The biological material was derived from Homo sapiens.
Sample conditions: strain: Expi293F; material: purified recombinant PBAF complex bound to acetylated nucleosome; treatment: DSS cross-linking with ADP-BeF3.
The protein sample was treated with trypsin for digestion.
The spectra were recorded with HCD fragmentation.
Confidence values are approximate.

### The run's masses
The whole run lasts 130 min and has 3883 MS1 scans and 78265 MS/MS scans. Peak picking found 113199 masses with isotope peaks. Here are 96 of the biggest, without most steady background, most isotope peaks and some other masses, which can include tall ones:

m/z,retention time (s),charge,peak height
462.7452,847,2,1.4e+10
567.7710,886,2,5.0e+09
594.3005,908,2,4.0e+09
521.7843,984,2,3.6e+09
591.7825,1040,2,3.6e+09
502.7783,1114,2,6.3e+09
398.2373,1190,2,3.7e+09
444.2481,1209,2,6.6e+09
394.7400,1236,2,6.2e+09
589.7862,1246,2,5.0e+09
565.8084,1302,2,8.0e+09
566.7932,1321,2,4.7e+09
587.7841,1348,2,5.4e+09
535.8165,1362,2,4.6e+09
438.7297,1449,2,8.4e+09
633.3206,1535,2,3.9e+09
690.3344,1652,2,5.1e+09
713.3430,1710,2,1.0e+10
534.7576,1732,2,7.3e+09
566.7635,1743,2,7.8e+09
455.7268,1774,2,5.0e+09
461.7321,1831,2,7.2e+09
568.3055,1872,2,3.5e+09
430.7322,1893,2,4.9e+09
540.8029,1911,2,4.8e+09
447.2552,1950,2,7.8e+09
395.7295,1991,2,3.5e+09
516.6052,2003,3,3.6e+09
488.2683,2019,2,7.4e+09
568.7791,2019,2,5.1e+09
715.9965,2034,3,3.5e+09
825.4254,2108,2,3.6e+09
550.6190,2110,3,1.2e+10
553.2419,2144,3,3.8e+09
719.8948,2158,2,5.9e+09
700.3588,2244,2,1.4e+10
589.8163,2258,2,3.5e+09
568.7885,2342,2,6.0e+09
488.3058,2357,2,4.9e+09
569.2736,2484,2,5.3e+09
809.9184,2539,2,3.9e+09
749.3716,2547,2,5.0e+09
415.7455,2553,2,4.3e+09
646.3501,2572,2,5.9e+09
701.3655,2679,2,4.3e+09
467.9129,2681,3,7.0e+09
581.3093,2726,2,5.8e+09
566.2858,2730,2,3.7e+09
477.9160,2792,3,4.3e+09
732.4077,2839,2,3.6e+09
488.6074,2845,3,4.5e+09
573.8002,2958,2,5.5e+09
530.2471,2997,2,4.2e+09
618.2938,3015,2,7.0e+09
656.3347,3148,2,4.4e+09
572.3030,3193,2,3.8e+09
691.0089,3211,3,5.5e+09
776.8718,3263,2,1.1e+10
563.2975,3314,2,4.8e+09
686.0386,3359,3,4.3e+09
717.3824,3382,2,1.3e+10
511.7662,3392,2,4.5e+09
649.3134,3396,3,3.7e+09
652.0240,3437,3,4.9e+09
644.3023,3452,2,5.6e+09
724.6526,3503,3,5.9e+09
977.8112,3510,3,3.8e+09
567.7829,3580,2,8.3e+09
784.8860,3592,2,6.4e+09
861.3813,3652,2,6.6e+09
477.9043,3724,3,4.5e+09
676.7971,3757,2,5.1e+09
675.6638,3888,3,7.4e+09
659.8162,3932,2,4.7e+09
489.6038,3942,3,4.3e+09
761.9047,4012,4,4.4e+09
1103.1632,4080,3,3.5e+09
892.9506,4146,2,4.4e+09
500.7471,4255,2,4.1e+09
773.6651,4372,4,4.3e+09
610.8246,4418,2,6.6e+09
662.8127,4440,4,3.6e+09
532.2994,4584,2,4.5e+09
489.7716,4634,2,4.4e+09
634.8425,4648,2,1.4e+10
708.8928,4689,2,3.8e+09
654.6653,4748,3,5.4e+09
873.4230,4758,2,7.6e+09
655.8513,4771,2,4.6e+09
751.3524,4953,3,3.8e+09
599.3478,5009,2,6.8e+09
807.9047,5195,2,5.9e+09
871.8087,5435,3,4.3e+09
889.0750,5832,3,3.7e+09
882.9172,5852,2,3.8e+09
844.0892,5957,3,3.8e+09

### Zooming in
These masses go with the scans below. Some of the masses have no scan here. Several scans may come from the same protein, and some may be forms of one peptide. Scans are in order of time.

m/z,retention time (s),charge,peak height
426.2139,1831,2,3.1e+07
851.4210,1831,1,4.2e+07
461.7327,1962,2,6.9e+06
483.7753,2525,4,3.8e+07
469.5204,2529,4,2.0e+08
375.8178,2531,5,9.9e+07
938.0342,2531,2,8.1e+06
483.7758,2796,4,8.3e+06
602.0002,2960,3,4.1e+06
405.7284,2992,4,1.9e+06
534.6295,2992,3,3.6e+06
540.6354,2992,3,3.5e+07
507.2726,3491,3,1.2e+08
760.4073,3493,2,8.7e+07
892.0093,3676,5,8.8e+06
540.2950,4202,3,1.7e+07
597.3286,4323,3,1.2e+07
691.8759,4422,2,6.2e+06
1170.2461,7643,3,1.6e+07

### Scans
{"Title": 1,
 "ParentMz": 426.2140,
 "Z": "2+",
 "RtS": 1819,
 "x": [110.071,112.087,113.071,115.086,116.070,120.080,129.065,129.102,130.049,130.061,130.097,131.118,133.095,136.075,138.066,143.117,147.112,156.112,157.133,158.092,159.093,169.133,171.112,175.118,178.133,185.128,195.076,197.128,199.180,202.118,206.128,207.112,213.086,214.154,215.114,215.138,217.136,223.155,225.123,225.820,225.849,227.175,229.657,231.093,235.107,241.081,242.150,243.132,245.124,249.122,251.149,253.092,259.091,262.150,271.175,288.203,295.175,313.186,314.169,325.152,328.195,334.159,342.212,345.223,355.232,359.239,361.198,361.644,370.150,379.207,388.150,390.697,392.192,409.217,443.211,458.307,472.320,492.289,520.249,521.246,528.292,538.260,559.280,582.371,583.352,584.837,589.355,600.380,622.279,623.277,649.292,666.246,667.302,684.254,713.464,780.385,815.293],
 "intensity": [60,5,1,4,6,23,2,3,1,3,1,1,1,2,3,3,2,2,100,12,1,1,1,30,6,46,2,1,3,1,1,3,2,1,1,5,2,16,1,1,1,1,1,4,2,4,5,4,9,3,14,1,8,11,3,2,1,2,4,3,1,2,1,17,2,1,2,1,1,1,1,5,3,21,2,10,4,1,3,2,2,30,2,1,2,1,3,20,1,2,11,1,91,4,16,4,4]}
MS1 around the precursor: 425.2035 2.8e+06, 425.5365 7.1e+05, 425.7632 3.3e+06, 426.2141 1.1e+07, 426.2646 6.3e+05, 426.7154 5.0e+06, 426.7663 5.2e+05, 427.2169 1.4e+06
Proposed sequence: ALEEFSR (near certain, 99%)
From: SWI/SNF complex subunit SMARCC1 (SMARCC1, Q92922)
Annotation: imm(R-NH3) (112.087); imm(F) (120.080); a2+ (157.133); y1-NH3+ (158.092); y1-NH3+ M+1 (159.093); y1+ (175.118); b2+ (185.128); internal-FS-CO (207.112); internal-LE-CO (215.138); internal-LE-H2O (225.123); internal-FS (235.107); internal-EE-H2O (241.081); internal-LE (243.132); y2-NH3+ (245.124); internal-EE (259.091); y2+ (262.150); b3+ (314.169); y5-H2O++ (325.152); y6++ (390.697); y3-NH3+ (392.192); y3+ (409.217); b4+ (443.211); y4-H2O+ (520.249); y4+ (538.260); y5-H2O+ (649.292); y5+ (667.302); y6+ (780.385)

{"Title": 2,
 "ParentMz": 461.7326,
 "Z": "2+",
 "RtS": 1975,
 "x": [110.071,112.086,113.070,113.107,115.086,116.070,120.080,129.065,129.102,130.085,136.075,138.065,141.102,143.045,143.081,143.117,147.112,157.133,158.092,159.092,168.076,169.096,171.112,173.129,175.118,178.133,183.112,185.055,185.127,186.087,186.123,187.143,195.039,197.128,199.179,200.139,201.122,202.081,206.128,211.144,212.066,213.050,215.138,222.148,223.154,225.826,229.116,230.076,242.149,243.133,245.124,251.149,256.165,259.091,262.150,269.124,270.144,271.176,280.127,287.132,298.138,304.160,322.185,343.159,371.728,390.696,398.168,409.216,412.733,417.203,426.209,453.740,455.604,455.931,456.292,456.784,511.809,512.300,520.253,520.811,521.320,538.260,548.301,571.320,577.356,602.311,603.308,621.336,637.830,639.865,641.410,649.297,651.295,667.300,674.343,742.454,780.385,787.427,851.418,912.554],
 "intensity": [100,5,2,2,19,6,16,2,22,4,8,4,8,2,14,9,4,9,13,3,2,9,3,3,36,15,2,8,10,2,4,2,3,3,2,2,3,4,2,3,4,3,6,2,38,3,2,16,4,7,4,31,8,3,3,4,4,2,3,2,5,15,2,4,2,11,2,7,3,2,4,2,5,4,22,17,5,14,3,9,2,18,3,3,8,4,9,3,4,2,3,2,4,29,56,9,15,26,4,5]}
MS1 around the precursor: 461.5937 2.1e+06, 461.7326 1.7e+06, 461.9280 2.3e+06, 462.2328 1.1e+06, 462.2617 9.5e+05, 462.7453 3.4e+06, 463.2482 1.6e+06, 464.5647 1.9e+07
Relative to scan 1, the neutral mass is about 71.04 Da heavier. The peaks in common include scan 1's y1+, y2+, y3+, y4+, y5+, y6+ and y6++. Moved by the same mass: that scan's b2+ to 256.165 (b3+ here).
Proposed sequence: AALEEFSR (near certain, 99%)
From: SWI/SNF complex subunit SMARCC1 (SMARCC1, Q92922)
Annotation: imm(R-NH3) (112.086); a2+ (115.086); imm(F) (120.080); b2+ (143.081); y1-NH3+ (158.092); y1+ (175.118); y2-NH3+ (245.124); b3+ (256.165); y2+ (262.150); y6++ (390.696); y3+ (409.216); y4-H2O+ (520.253); y4+ (538.260); y5-H2O+ (649.297); y5+ (667.300); y6+ (780.385); y7+ (851.418)

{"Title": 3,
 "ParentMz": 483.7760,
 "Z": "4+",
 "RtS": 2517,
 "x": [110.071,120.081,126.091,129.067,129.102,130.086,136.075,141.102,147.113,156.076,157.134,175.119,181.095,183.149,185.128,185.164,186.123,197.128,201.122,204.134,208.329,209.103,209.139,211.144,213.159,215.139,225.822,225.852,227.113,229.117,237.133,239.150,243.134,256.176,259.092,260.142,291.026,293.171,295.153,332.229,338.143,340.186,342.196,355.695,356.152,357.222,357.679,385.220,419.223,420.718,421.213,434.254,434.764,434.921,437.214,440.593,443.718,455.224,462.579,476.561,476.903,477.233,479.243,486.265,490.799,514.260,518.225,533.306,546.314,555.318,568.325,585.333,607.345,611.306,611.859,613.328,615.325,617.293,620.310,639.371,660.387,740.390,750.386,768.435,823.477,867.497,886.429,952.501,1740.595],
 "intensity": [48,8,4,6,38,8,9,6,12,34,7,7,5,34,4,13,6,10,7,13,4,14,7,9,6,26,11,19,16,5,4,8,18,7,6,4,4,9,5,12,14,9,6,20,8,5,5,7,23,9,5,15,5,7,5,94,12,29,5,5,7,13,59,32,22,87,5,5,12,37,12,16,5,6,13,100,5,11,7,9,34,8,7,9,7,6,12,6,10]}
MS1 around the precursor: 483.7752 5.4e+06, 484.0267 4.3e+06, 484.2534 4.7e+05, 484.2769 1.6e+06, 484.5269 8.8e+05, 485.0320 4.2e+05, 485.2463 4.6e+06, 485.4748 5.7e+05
Proposed sequence: VREEVPLELVEAHVK[Carbamidomethyl]K (likely, 70%) / anything else (long shot, 30%)
From: SWI/SNF complex subunit SMARCC1 (SMARCC1, Q92922), if the peptide is right
Annotation: imm(H) (110.071); b2-NH3++ (120.081); y1-H2O+ (129.102); y1-NH3+ (130.086); y1+ (147.113); internal-PL-CO (183.149); internal-LV-CO (185.164); internal-VP (197.128); internal-EV-CO (201.122); internal-AH (209.103); internal-HV-CO (209.139); internal-PL (211.144); internal-LV (213.159); internal-LE-CO (215.139); internal-EV (229.117); internal-HV (237.133); b2-NH3+ (239.150); internal-LE (243.134); b2+ (256.176); internal-EE (259.092); y2+ (332.229); internal-EAH (338.143); internal-PLE (340.186); b6++ (355.695); a3+ (357.222); b3+ (385.220); y7++ (434.254); internal-VEAH (437.214); y11+++ (440.593); a4+ (486.265); y8++ (490.799); b4+ (514.260); b9++ (533.306); y9-H2O++ (546.314); y9++ (555.318); a5+ (585.333); y10++ (611.859); b5+ (613.328); y11++ (660.387); y6+ (768.435); b7+ (823.477); y7+ (867.497); b8+ (952.501)

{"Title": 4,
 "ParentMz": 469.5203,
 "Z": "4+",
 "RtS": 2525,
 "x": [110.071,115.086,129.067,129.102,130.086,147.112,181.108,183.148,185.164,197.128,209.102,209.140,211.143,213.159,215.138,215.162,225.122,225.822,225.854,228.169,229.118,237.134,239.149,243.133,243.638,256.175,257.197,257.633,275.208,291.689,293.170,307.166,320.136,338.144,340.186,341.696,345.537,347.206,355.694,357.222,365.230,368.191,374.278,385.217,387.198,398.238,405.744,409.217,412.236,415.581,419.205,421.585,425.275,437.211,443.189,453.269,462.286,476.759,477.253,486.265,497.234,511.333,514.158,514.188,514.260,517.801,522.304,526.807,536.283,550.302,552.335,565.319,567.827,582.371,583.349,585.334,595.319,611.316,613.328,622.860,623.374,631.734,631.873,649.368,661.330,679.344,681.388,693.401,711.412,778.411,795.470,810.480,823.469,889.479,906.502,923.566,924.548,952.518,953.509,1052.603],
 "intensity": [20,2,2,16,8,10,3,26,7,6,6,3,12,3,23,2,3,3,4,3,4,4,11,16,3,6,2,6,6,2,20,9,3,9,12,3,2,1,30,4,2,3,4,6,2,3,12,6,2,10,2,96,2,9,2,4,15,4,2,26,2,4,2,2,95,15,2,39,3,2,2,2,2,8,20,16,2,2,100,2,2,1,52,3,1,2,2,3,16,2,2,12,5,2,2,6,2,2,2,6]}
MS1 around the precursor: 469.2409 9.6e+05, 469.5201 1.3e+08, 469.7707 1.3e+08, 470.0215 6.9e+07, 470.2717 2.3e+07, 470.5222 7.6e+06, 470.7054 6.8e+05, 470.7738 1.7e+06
Proposed sequence: VREEVPLELVEAHVKK (near certain, 99%)
From: SWI/SNF complex subunit SMARCC1 (SMARCC1, Q92922)
Annotation: imm(H) (110.071); y1-H2O+ (129.102); y1-NH3+ (130.086); y1+ (147.112); internal-AH-CO (181.108); internal-PL-CO (183.148); internal-LV-CO (185.164); internal-VP (197.128); internal-AH (209.102); internal-HV-CO (209.140); internal-PL (211.143); internal-LV (213.159); internal-LE-CO (215.138); internal-LE-H2O (225.122); internal-VK (228.169); internal-EV (229.118); internal-HV (237.134); b2-NH3+ (239.149); internal-LE (243.133); b2+ (256.175); y2-H2O+ (257.197); b4++ (257.633); y2+ (275.208); y5++ (291.689); b5++ (307.166); internal-EAH-H2O (320.136); internal-EAH (338.144); internal-PLE (340.186); y6-H2O++ (347.206); b6++ (355.694); a3+ (357.222); internal-HVK (365.230); b3-NH3+ (368.191); y3+ (374.278); b3+ (385.217); y7++ (405.744); b7++ (412.236); y11+++ (421.585); internal-VEAH (437.211); internal-PLEL (453.269); y8++ (462.286); b8++ (476.759); a4+ (486.265); b4-NH3+ (497.234); y4+ (511.333); b4+ (514.260); y9-H2O++ (517.801); y9++ (526.807); internal-PLELV (552.335); y5+ (582.371); y10++ (583.349); a5+ (585.334); b5-H2O+ (595.319); b5+ (613.328); y11++ (631.873); y6-H2O+ (693.401); y6+ (711.412); a7+ (795.470); y7+ (810.480); b7+ (823.469); y8+ (923.566); y9+ (1052.603)

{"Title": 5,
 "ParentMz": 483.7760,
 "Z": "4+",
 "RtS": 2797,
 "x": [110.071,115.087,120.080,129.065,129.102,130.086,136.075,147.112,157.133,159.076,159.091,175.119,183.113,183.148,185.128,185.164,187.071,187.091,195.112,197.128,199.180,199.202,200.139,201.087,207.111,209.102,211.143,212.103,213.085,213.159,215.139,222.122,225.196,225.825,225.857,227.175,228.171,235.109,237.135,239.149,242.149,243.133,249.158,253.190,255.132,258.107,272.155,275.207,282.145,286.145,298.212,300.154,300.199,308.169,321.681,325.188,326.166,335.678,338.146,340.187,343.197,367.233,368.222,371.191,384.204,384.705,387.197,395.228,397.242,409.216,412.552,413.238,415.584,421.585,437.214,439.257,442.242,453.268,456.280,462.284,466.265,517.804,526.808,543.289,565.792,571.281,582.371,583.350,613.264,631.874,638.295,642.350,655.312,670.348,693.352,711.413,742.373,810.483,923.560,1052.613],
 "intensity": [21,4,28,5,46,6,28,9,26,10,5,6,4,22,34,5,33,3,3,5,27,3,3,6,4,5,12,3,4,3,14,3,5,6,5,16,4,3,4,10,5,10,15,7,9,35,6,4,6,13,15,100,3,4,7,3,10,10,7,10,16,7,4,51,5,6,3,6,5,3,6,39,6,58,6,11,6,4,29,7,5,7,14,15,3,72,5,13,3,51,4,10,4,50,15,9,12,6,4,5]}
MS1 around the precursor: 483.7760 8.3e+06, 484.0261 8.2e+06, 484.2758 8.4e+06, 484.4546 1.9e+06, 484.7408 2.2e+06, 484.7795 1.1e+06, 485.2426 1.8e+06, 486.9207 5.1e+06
Proposed sequence: VRE[Carbamidomethyl]EVPLELVEAHVKK (long shot, 35%) / [Carbamidomethyl]-VREEVPLELVEAHVKK (long shot, 35%) / VREE[Carbamidomethyl]VPLELVEAHVKK (long shot, 5%) / anything else (long shot, 25%)
The site of the modification is ambiguous.
From: SWI/SNF complex subunit SMARCC1 (SMARCC1, Q92922), if the peptide is right
Annotation for the first candidate: imm(H) (110.071); b2-NH3++ (120.080); y1-H2O+ (129.102); y1-NH3+ (130.086); y1+ (147.112); b2-NH3+ (239.149); y2+ (275.207); internal-VEA-H2O (282.145); b4++ (286.145); internal-VEA (300.154); internal-AHV (308.169); b5++ (335.678); internal-EAH (338.146); internal-PLE (340.187); b6++ (384.204); internal-LVEA (413.238); y11+++ (421.585); internal-VEAH (437.214); internal-EVPL (439.257); b3+ (442.242); internal-PLEL (453.268); y8++ (462.284); y9-H2O++ (517.804); y9++ (526.808); a4+ (543.289); b4+ (571.281); y5+ (582.371); y10++ (583.350); y11++ (631.874); a5+ (642.350); b5+ (670.348); y6+ (711.413); y7+ (810.483); y8+ (923.560); y9+ (1052.613)

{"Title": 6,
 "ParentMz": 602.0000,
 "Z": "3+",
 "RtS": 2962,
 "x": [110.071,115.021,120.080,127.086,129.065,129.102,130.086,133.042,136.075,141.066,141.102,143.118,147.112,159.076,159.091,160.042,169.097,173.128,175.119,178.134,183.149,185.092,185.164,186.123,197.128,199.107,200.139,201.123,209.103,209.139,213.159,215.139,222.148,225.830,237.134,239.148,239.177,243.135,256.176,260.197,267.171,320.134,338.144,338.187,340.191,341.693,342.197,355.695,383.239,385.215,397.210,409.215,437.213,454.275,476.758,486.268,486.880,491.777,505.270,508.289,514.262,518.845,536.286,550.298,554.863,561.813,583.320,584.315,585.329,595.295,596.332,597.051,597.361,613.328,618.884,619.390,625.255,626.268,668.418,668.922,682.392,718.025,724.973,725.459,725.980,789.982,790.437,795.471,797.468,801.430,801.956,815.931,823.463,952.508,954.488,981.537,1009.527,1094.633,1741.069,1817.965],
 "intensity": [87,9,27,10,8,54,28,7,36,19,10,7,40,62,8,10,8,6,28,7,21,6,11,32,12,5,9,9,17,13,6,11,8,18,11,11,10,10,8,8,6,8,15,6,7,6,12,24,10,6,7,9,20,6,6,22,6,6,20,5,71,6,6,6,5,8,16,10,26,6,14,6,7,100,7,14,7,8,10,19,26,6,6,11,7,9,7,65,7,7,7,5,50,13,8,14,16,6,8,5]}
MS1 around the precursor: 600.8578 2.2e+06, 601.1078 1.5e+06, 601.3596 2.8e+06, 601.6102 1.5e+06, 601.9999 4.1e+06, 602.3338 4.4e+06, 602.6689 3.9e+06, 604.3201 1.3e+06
Against scan 4, this peptide measures about 71.07 Da lighter. Shared peaks include scan 4's b2+, b3+, b4+, b5+, b6++, b7+ and y1+. Shifted by that mass, divided by the ion's charge: scan 4's y9+ to 981.537 (y8+ here), y11++ to 596.332 (y10++ here).
Proposed sequence: VREEVPLE[Carbamidomethyl]LVEAHVK (very likely, 90%)
From: SWI/SNF complex subunit SMARCC1 (SMARCC1, Q92922)
Annotation: imm(H) (110.071); b2-NH3++ (120.080); y1-H2O+ (129.102); y1-NH3+ (130.086); y1+ (147.112); internal-LV-CO (185.164); internal-VP (197.128); internal-AH (209.103); internal-HV-CO (209.139); internal-LV (213.159); internal-HV (237.134); b2-NH3+ (239.148); b2+ (256.176); internal-EAH-H2O (320.134); internal-EAH (338.144); y6++ (341.693); b6++ (355.695); y3+ (383.239); b3+ (385.215); internal-PLE[Carbamidomethyl] (397.210); internal-VEAH (437.213); y4+ (454.275); a4+ (486.268); b8++ (505.270); b4+ (514.262); b9++ (561.813); y5+ (583.320); y10++ (596.332); b5+ (613.328); y6+ (682.392); y7+ (795.471); b7+ (823.463); y8+ (981.537); b8+ (1009.527); y9+ (1094.633)

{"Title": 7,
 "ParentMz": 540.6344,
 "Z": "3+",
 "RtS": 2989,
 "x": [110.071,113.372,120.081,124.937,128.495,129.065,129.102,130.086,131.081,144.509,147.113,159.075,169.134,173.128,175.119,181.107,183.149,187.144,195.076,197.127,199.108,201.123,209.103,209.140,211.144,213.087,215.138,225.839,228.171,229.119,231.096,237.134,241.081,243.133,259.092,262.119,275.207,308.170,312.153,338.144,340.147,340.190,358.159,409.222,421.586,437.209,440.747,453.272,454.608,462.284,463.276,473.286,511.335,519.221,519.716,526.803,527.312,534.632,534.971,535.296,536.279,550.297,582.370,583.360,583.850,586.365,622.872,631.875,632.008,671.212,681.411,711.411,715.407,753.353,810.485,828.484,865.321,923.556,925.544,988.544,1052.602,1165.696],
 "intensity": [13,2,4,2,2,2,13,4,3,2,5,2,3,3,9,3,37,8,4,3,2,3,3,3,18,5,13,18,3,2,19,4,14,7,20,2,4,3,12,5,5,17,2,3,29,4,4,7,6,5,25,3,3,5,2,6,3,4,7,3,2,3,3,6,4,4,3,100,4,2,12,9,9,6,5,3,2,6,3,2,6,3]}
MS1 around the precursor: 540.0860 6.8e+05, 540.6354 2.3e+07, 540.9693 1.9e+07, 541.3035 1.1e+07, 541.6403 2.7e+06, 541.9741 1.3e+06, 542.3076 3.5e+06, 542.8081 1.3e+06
Relative to scan 4, the neutral mass is about 255.17 Da lighter. Shared peaks include scan 4's y6+, y7+, y8+, y8++, y9+, y9++, y11++ and y11+++. Moved by the same mass: that scan's b4+ to 259.092 (b2+ here), b5+ to 358.159 (b3+ here).
Proposed sequence: EEVPLELVEAHVKK (near certain, 99%)
From: SWI/SNF complex subunit SMARCC1 (SMARCC1, Q92922)
Annotation: imm(H) (110.071); y1-H2O+ (129.102); y1-NH3+ (130.086); y1+ (147.113); internal-VP-CO (169.134); internal-AH-CO (181.107); internal-PL-CO (183.149); internal-VP (197.127); internal-EV-CO (201.123); internal-AH (209.103); internal-HV-CO (209.140); internal-PL (211.144); internal-LE-CO (215.138); internal-VK (228.171); internal-EV (229.119); a2+ (231.096); internal-HV (237.134); b2-H2O+ (241.081); internal-LE (243.133); b2+ (259.092); y2+ (275.207); internal-AHV (308.170); internal-EAH (338.144); b3-H2O+ (340.147); b3+ (358.159); y11+++ (421.586); b4-H2O+ (437.209); internal-PLEL (453.272); y12+++ (454.608); y8++ (462.284); y4+ (511.335); y9++ (526.803); p-H2O+++ (534.632); p-H2O+++ M+1 (534.971); y5+ (582.370); y11-H2O++ (622.872); y11++ (631.875); y12++ (681.411); y6+ (711.411); y7+ (810.485); y8+ (923.556); y9+ (1052.602); y10+ (1165.696)

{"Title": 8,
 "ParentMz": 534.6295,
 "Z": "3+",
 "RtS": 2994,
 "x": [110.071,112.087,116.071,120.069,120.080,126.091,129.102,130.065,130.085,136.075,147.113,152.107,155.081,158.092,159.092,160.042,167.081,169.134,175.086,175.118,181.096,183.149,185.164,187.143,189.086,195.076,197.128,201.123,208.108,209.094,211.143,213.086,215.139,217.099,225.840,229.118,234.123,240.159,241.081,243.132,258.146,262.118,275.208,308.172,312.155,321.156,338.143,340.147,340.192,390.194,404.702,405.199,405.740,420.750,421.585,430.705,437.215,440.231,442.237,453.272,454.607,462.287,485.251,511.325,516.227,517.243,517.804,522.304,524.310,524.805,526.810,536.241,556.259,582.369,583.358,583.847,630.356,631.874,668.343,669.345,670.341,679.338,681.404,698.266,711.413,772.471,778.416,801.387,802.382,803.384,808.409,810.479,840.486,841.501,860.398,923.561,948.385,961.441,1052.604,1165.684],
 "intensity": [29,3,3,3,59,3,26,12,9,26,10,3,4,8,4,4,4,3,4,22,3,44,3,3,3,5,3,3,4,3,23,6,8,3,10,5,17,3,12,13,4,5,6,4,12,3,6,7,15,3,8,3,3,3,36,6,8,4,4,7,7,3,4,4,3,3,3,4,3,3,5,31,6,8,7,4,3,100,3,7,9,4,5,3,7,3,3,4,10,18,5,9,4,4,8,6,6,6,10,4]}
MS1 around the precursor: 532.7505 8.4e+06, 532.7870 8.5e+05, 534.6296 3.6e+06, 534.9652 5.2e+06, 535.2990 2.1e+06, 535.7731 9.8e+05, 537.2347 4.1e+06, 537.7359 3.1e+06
Relative to scan 7, this peptide measures about 18.01 Da lighter. The peaks in common include scan 7's y8++, y9+, y9++, y10+, y11++, y11+++, y12++ and y12+++. Shifted by that mass: scan 7's b2+ to 241.081, b3+ to 340.147.
Proposed sequence: [Glu->pyro-Glu]-EEVPLELVEAHVKK (likely, 70%) / anything else (long shot, 30%)
From: SWI/SNF complex subunit SMARCC1 (SMARCC1, Q92922), if the peptide is right
Annotation: imm(H) (110.071); y1-H2O+ (129.102); y1-NH3+ (130.085); y1+ (147.113); a2+ (213.086); b2+ (241.081); y2+ (275.208); internal-AHV (308.172); a3+ (312.155); internal-EAH (338.143); b3+ (340.147); y7++ (405.740); y11+++ (421.585); internal-VEAH (437.215); internal-PLEL (453.272); y12+++ (454.607); y8++ (462.287); y9-H2O++ (517.804); y9++ (526.810); y5+ (582.369); y10++ (583.358); y11++ (631.874); b6+ (679.338); y12++ (681.404); y6+ (711.413); y7+ (810.479); y8+ (923.561); y9+ (1052.604); y10+ (1165.684)

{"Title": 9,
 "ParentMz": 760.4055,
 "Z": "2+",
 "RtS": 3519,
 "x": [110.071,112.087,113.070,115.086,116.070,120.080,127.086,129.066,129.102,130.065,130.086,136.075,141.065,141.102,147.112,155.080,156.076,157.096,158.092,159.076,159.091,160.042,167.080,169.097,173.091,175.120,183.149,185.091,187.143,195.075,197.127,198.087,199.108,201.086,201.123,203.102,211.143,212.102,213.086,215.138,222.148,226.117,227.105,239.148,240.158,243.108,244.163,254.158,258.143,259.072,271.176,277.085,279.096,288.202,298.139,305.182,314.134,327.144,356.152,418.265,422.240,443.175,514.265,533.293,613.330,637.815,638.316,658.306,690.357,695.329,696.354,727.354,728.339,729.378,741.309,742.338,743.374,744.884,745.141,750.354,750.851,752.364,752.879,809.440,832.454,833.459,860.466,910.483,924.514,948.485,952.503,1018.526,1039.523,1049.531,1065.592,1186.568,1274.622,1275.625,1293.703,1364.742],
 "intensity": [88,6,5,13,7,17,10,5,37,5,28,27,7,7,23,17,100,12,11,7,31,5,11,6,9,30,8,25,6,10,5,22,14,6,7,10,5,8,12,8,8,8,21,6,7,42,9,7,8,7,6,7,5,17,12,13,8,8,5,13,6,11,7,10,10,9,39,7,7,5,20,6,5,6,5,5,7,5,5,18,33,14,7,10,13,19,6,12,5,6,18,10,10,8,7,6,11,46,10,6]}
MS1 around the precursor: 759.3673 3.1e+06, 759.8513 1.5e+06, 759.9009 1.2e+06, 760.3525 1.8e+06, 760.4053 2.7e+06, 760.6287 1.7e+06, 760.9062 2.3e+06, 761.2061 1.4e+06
Compared with scan 4, the neutral mass is about 355.26 Da lighter. Recurring here: that scan's b4+ and b5+. Moved by the same mass: that scan's y4+ to 156.076 (y1+ here), y6+ to 356.152 (y3+ here).
Proposed sequence: VREEVPLELVEAH (near certain, 99%)
From: SWI/SNF complex subunit SMARCC1 (SMARCC1, Q92922)
Annotation: imm(H) (110.071); imm(R-NH3) (112.087); y1+ (156.076); b2-NH3+ (239.148); y3+ (356.152); b4+ (514.265); b9++ (533.293); b5+ (613.330); a8+ (924.514); b8+ (952.503); b9+ (1065.592); b11+ (1293.703); b12+ (1364.742)

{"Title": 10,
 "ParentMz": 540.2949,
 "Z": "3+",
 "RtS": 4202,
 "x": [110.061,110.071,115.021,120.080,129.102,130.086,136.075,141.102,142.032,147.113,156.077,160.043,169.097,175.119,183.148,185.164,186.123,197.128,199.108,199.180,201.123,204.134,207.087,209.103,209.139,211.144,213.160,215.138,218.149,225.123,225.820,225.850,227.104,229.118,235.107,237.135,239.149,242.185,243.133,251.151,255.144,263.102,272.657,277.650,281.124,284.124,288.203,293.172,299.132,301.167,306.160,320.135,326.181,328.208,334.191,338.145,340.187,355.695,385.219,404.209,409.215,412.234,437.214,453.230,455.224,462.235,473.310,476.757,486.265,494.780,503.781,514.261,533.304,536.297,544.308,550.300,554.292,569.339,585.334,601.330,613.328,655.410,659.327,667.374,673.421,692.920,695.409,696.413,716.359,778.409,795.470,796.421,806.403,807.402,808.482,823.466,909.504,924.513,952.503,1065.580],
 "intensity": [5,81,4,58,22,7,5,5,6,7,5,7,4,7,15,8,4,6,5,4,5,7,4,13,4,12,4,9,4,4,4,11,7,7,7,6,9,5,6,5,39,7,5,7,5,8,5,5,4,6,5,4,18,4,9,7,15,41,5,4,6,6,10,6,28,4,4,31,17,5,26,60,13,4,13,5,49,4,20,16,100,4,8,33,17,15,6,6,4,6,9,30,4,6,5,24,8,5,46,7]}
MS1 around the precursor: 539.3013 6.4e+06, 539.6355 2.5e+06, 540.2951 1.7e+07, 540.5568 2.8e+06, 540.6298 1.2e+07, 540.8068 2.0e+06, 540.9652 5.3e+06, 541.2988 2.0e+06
Relative to scan 9, the neutral mass is about 99.07 Da heavier. Shared peaks include that scan's b4+, b5+, b8+ and b9++. Shifted by that mass: scan 9's y1+ to 255.144 (y2+ here), y3+ to 455.224 (y4+ here).
Proposed sequence: VREEVPLELVEAHV (near certain, 99%)
From: SWI/SNF complex subunit SMARCC1 (SMARCC1, Q92922)
Annotation: imm(H) (110.071); b2-NH3++ (120.080); internal-PL-CO (183.148); internal-LV-CO (185.164); internal-VP (197.128); internal-EV-CO (201.123); internal-AH (209.103); internal-PL (211.144); internal-LV (213.160); internal-LE-CO (215.138); internal-LE-H2O (225.123); internal-EV (229.118); y2-H2O+ (237.135); b2-NH3+ (239.149); internal-LE (243.133); y2+ (255.144); y5++ (277.650); internal-EAH-H2O (320.135); y3+ (326.181); y6++ (334.191); internal-EAH (338.145); internal-PLE (340.187); b6++ (355.695); b3+ (385.219); b7++ (412.234); y4-H2O+ (437.214); y4+ (455.224); b8++ (476.757); a4+ (486.265); y9-H2O++ (494.780); y9++ (503.781); b4+ (514.261); b9++ (533.304); y10-H2O++ (544.308); y5+ (554.292); a5+ (585.334); b5+ (613.328); y6+ (667.374); y7-H2O+ (778.409); a7+ (795.470); y7+ (796.421); b7+ (823.466); y8+ (909.504); a8+ (924.513); b8+ (952.503)

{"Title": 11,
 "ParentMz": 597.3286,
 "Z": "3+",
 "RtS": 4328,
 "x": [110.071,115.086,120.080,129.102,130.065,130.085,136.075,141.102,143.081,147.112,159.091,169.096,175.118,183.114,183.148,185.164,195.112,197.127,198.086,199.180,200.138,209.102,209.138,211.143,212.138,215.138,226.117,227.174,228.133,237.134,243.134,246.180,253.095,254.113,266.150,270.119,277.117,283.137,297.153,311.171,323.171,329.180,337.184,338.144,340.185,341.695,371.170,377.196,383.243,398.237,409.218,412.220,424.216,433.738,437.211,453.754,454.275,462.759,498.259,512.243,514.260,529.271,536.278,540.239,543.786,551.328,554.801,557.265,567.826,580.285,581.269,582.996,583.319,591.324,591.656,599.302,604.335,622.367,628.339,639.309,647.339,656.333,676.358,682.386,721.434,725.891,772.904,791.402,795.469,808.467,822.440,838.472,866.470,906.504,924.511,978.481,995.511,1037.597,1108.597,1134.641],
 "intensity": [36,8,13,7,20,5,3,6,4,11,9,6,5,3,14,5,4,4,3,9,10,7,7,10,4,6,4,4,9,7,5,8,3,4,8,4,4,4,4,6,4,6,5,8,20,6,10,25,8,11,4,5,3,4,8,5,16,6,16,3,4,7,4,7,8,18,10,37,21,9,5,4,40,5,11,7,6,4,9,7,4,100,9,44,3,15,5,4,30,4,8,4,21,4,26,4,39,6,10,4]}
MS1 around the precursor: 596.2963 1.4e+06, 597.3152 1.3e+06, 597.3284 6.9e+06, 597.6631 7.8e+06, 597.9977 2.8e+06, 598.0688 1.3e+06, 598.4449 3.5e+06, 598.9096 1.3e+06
Against scan 6, the neutral mass is about 14.01 Da lighter. Shared peaks include that scan's y1+, y4+, y5+, y6+, y6++ and y7+. Moved by the same mass, divided by the ion's charge: that scan's b8+ to 995.511, b8++ to 498.259, b9++ to 554.801.
Proposed sequence: [Carbamyl]-VREEVPLELVEAHVK (likely, 80%) / anything else (long shot, 20%)
From: SWI/SNF complex subunit SMARCC1 (SMARCC1, Q92922), if the peptide is right
Annotation: imm(H) (110.071); a1+ (115.086); y1-H2O+ (129.102); y1-NH3+ (130.085); b1+ (143.081); y1+ (147.112); internal-PL-CO (183.148); internal-VP (197.127); internal-AH (209.102); internal-HV-CO (209.138); internal-PL (211.143); internal-LE-CO (215.138); internal-HV (237.134); internal-LE (243.134); y2+ (246.180); internal-EAH (338.144); internal-PLE (340.185); y6++ (341.695); b6++ (377.196); y7++ (398.237); b7++ (433.738); internal-VEAH (437.211); y8-H2O++ (453.754); y4+ (454.275); y8++ (462.759); b8++ (498.259); internal-REEV (514.260); a4+ (529.271); b4-NH3+ (540.239); b9++ (554.801); b4+ (557.265); y10++ (567.826); y5+ (583.319); p-H2O+++ (591.324); p-NH3+++ (591.656); b10++ (604.335); a5+ (628.339); b5-NH3+ (639.309); b5+ (656.333); y6+ (682.386); b13++ (772.904); y7+ (795.469); b14++ (822.440); a7+ (838.472); b7+ (866.470); y8-H2O+ (906.504); y8+ (924.511); b8-NH3+ (978.481); b8+ (995.511); y9+ (1037.597); b9+ (1108.597); y10+ (1134.641)

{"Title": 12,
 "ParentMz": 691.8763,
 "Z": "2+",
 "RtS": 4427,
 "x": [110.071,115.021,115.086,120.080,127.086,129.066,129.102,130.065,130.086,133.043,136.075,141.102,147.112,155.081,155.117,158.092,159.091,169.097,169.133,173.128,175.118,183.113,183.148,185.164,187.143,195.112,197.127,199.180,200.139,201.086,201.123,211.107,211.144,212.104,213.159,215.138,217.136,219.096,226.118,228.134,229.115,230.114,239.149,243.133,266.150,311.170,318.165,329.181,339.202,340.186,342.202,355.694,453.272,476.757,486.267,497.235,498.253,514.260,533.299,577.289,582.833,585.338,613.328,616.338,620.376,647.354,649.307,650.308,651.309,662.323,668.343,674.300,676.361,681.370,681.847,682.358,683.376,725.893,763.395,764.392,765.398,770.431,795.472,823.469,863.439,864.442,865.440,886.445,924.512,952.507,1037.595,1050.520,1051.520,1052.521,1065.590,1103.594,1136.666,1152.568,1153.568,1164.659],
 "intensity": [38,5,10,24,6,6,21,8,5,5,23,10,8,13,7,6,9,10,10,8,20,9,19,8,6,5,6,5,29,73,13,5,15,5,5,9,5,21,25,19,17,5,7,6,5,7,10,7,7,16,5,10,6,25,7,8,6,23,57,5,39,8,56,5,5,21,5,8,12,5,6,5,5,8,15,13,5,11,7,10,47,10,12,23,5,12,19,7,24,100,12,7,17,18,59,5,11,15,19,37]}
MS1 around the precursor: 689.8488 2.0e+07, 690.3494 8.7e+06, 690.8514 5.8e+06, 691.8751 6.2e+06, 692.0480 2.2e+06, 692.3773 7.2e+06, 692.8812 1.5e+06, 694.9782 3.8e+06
Relative to scan 9, the neutral mass is about 137.06 Da lighter. Recurring here: scan 9's b4+, b5+, b8+, b9+ and b9++. Shifted by that mass: that scan's y3+ to 219.096 (y2+ here).
Proposed sequence: VREEVPLELVEA (near certain, 99%)
From: SWI/SNF complex subunit SMARCC1 (SMARCC1, Q92922)
Annotation: y2-H2O+ (201.086); y2+ (219.096); b2-NH3+ (239.149); y3+ (318.165); internal-PLE (340.186); internal-ELV (342.202); b6++ (355.694); internal-PLEL (453.272); b8++ (476.757); a4+ (486.267); b4-NH3+ (497.235); b4+ (514.260); b9++ (533.299); b10++ (582.833); a5+ (585.338); b5+ (613.328); b11++ (647.354); y7+ (770.431); a7+ (795.472); b7+ (823.469); a8+ (924.512); b8+ (952.507); a9+ (1037.595); b9+ (1065.590); a10+ (1136.666); b10+ (1164.659)

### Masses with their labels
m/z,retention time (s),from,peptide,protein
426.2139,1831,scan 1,ALEEFSR,SMARCC1
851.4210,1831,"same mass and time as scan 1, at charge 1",ALEEFSR,SMARCC1
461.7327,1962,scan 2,AALEEFSR,SMARCC1
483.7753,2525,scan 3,VREEVPLELVEAHVK[Carbamidomethyl]K (uncertain),"SMARCC1, if the peptide is right"
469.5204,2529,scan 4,VREEVPLELVEAHVKK,SMARCC1
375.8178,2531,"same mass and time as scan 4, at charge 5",VREEVPLELVEAHVKK,SMARCC1
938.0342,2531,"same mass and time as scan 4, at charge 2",VREEVPLELVEAHVKK,SMARCC1
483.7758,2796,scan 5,VRE[Carbamidomethyl]EVPLELVEAHVKK (only a guess),"SMARCC1, if the peptide is right"
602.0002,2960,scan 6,VREEVPLE[Carbamidomethyl]LVEAHVK,SMARCC1
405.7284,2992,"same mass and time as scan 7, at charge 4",EEVPLELVEAHVKK,SMARCC1
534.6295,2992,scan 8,[Glu->pyro-Glu]-EEVPLELVEAHVKK (uncertain),"SMARCC1, if the peptide is right"
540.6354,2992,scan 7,EEVPLELVEAHVKK,SMARCC1
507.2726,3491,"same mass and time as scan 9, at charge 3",VREEVPLELVEAH,SMARCC1
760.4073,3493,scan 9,VREEVPLELVEAH,SMARCC1
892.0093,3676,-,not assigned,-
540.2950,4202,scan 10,VREEVPLELVEAHV,SMARCC1
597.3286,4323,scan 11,[Carbamyl]-VREEVPLELVEAHVK (uncertain),"SMARCC1, if the peptide is right"
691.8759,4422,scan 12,VREEVPLELVEA,SMARCC1
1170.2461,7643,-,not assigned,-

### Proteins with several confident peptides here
- Scans 1, 2, 4, 6, 7, 9, 10 and 12: 8 peptides of SWI/SNF complex subunit SMARCC1 (SMARCC1, Q92922). These scans cover residues 717-740 of its 1105 residues. Scans 3, 5, 8 and 11 may belong here too.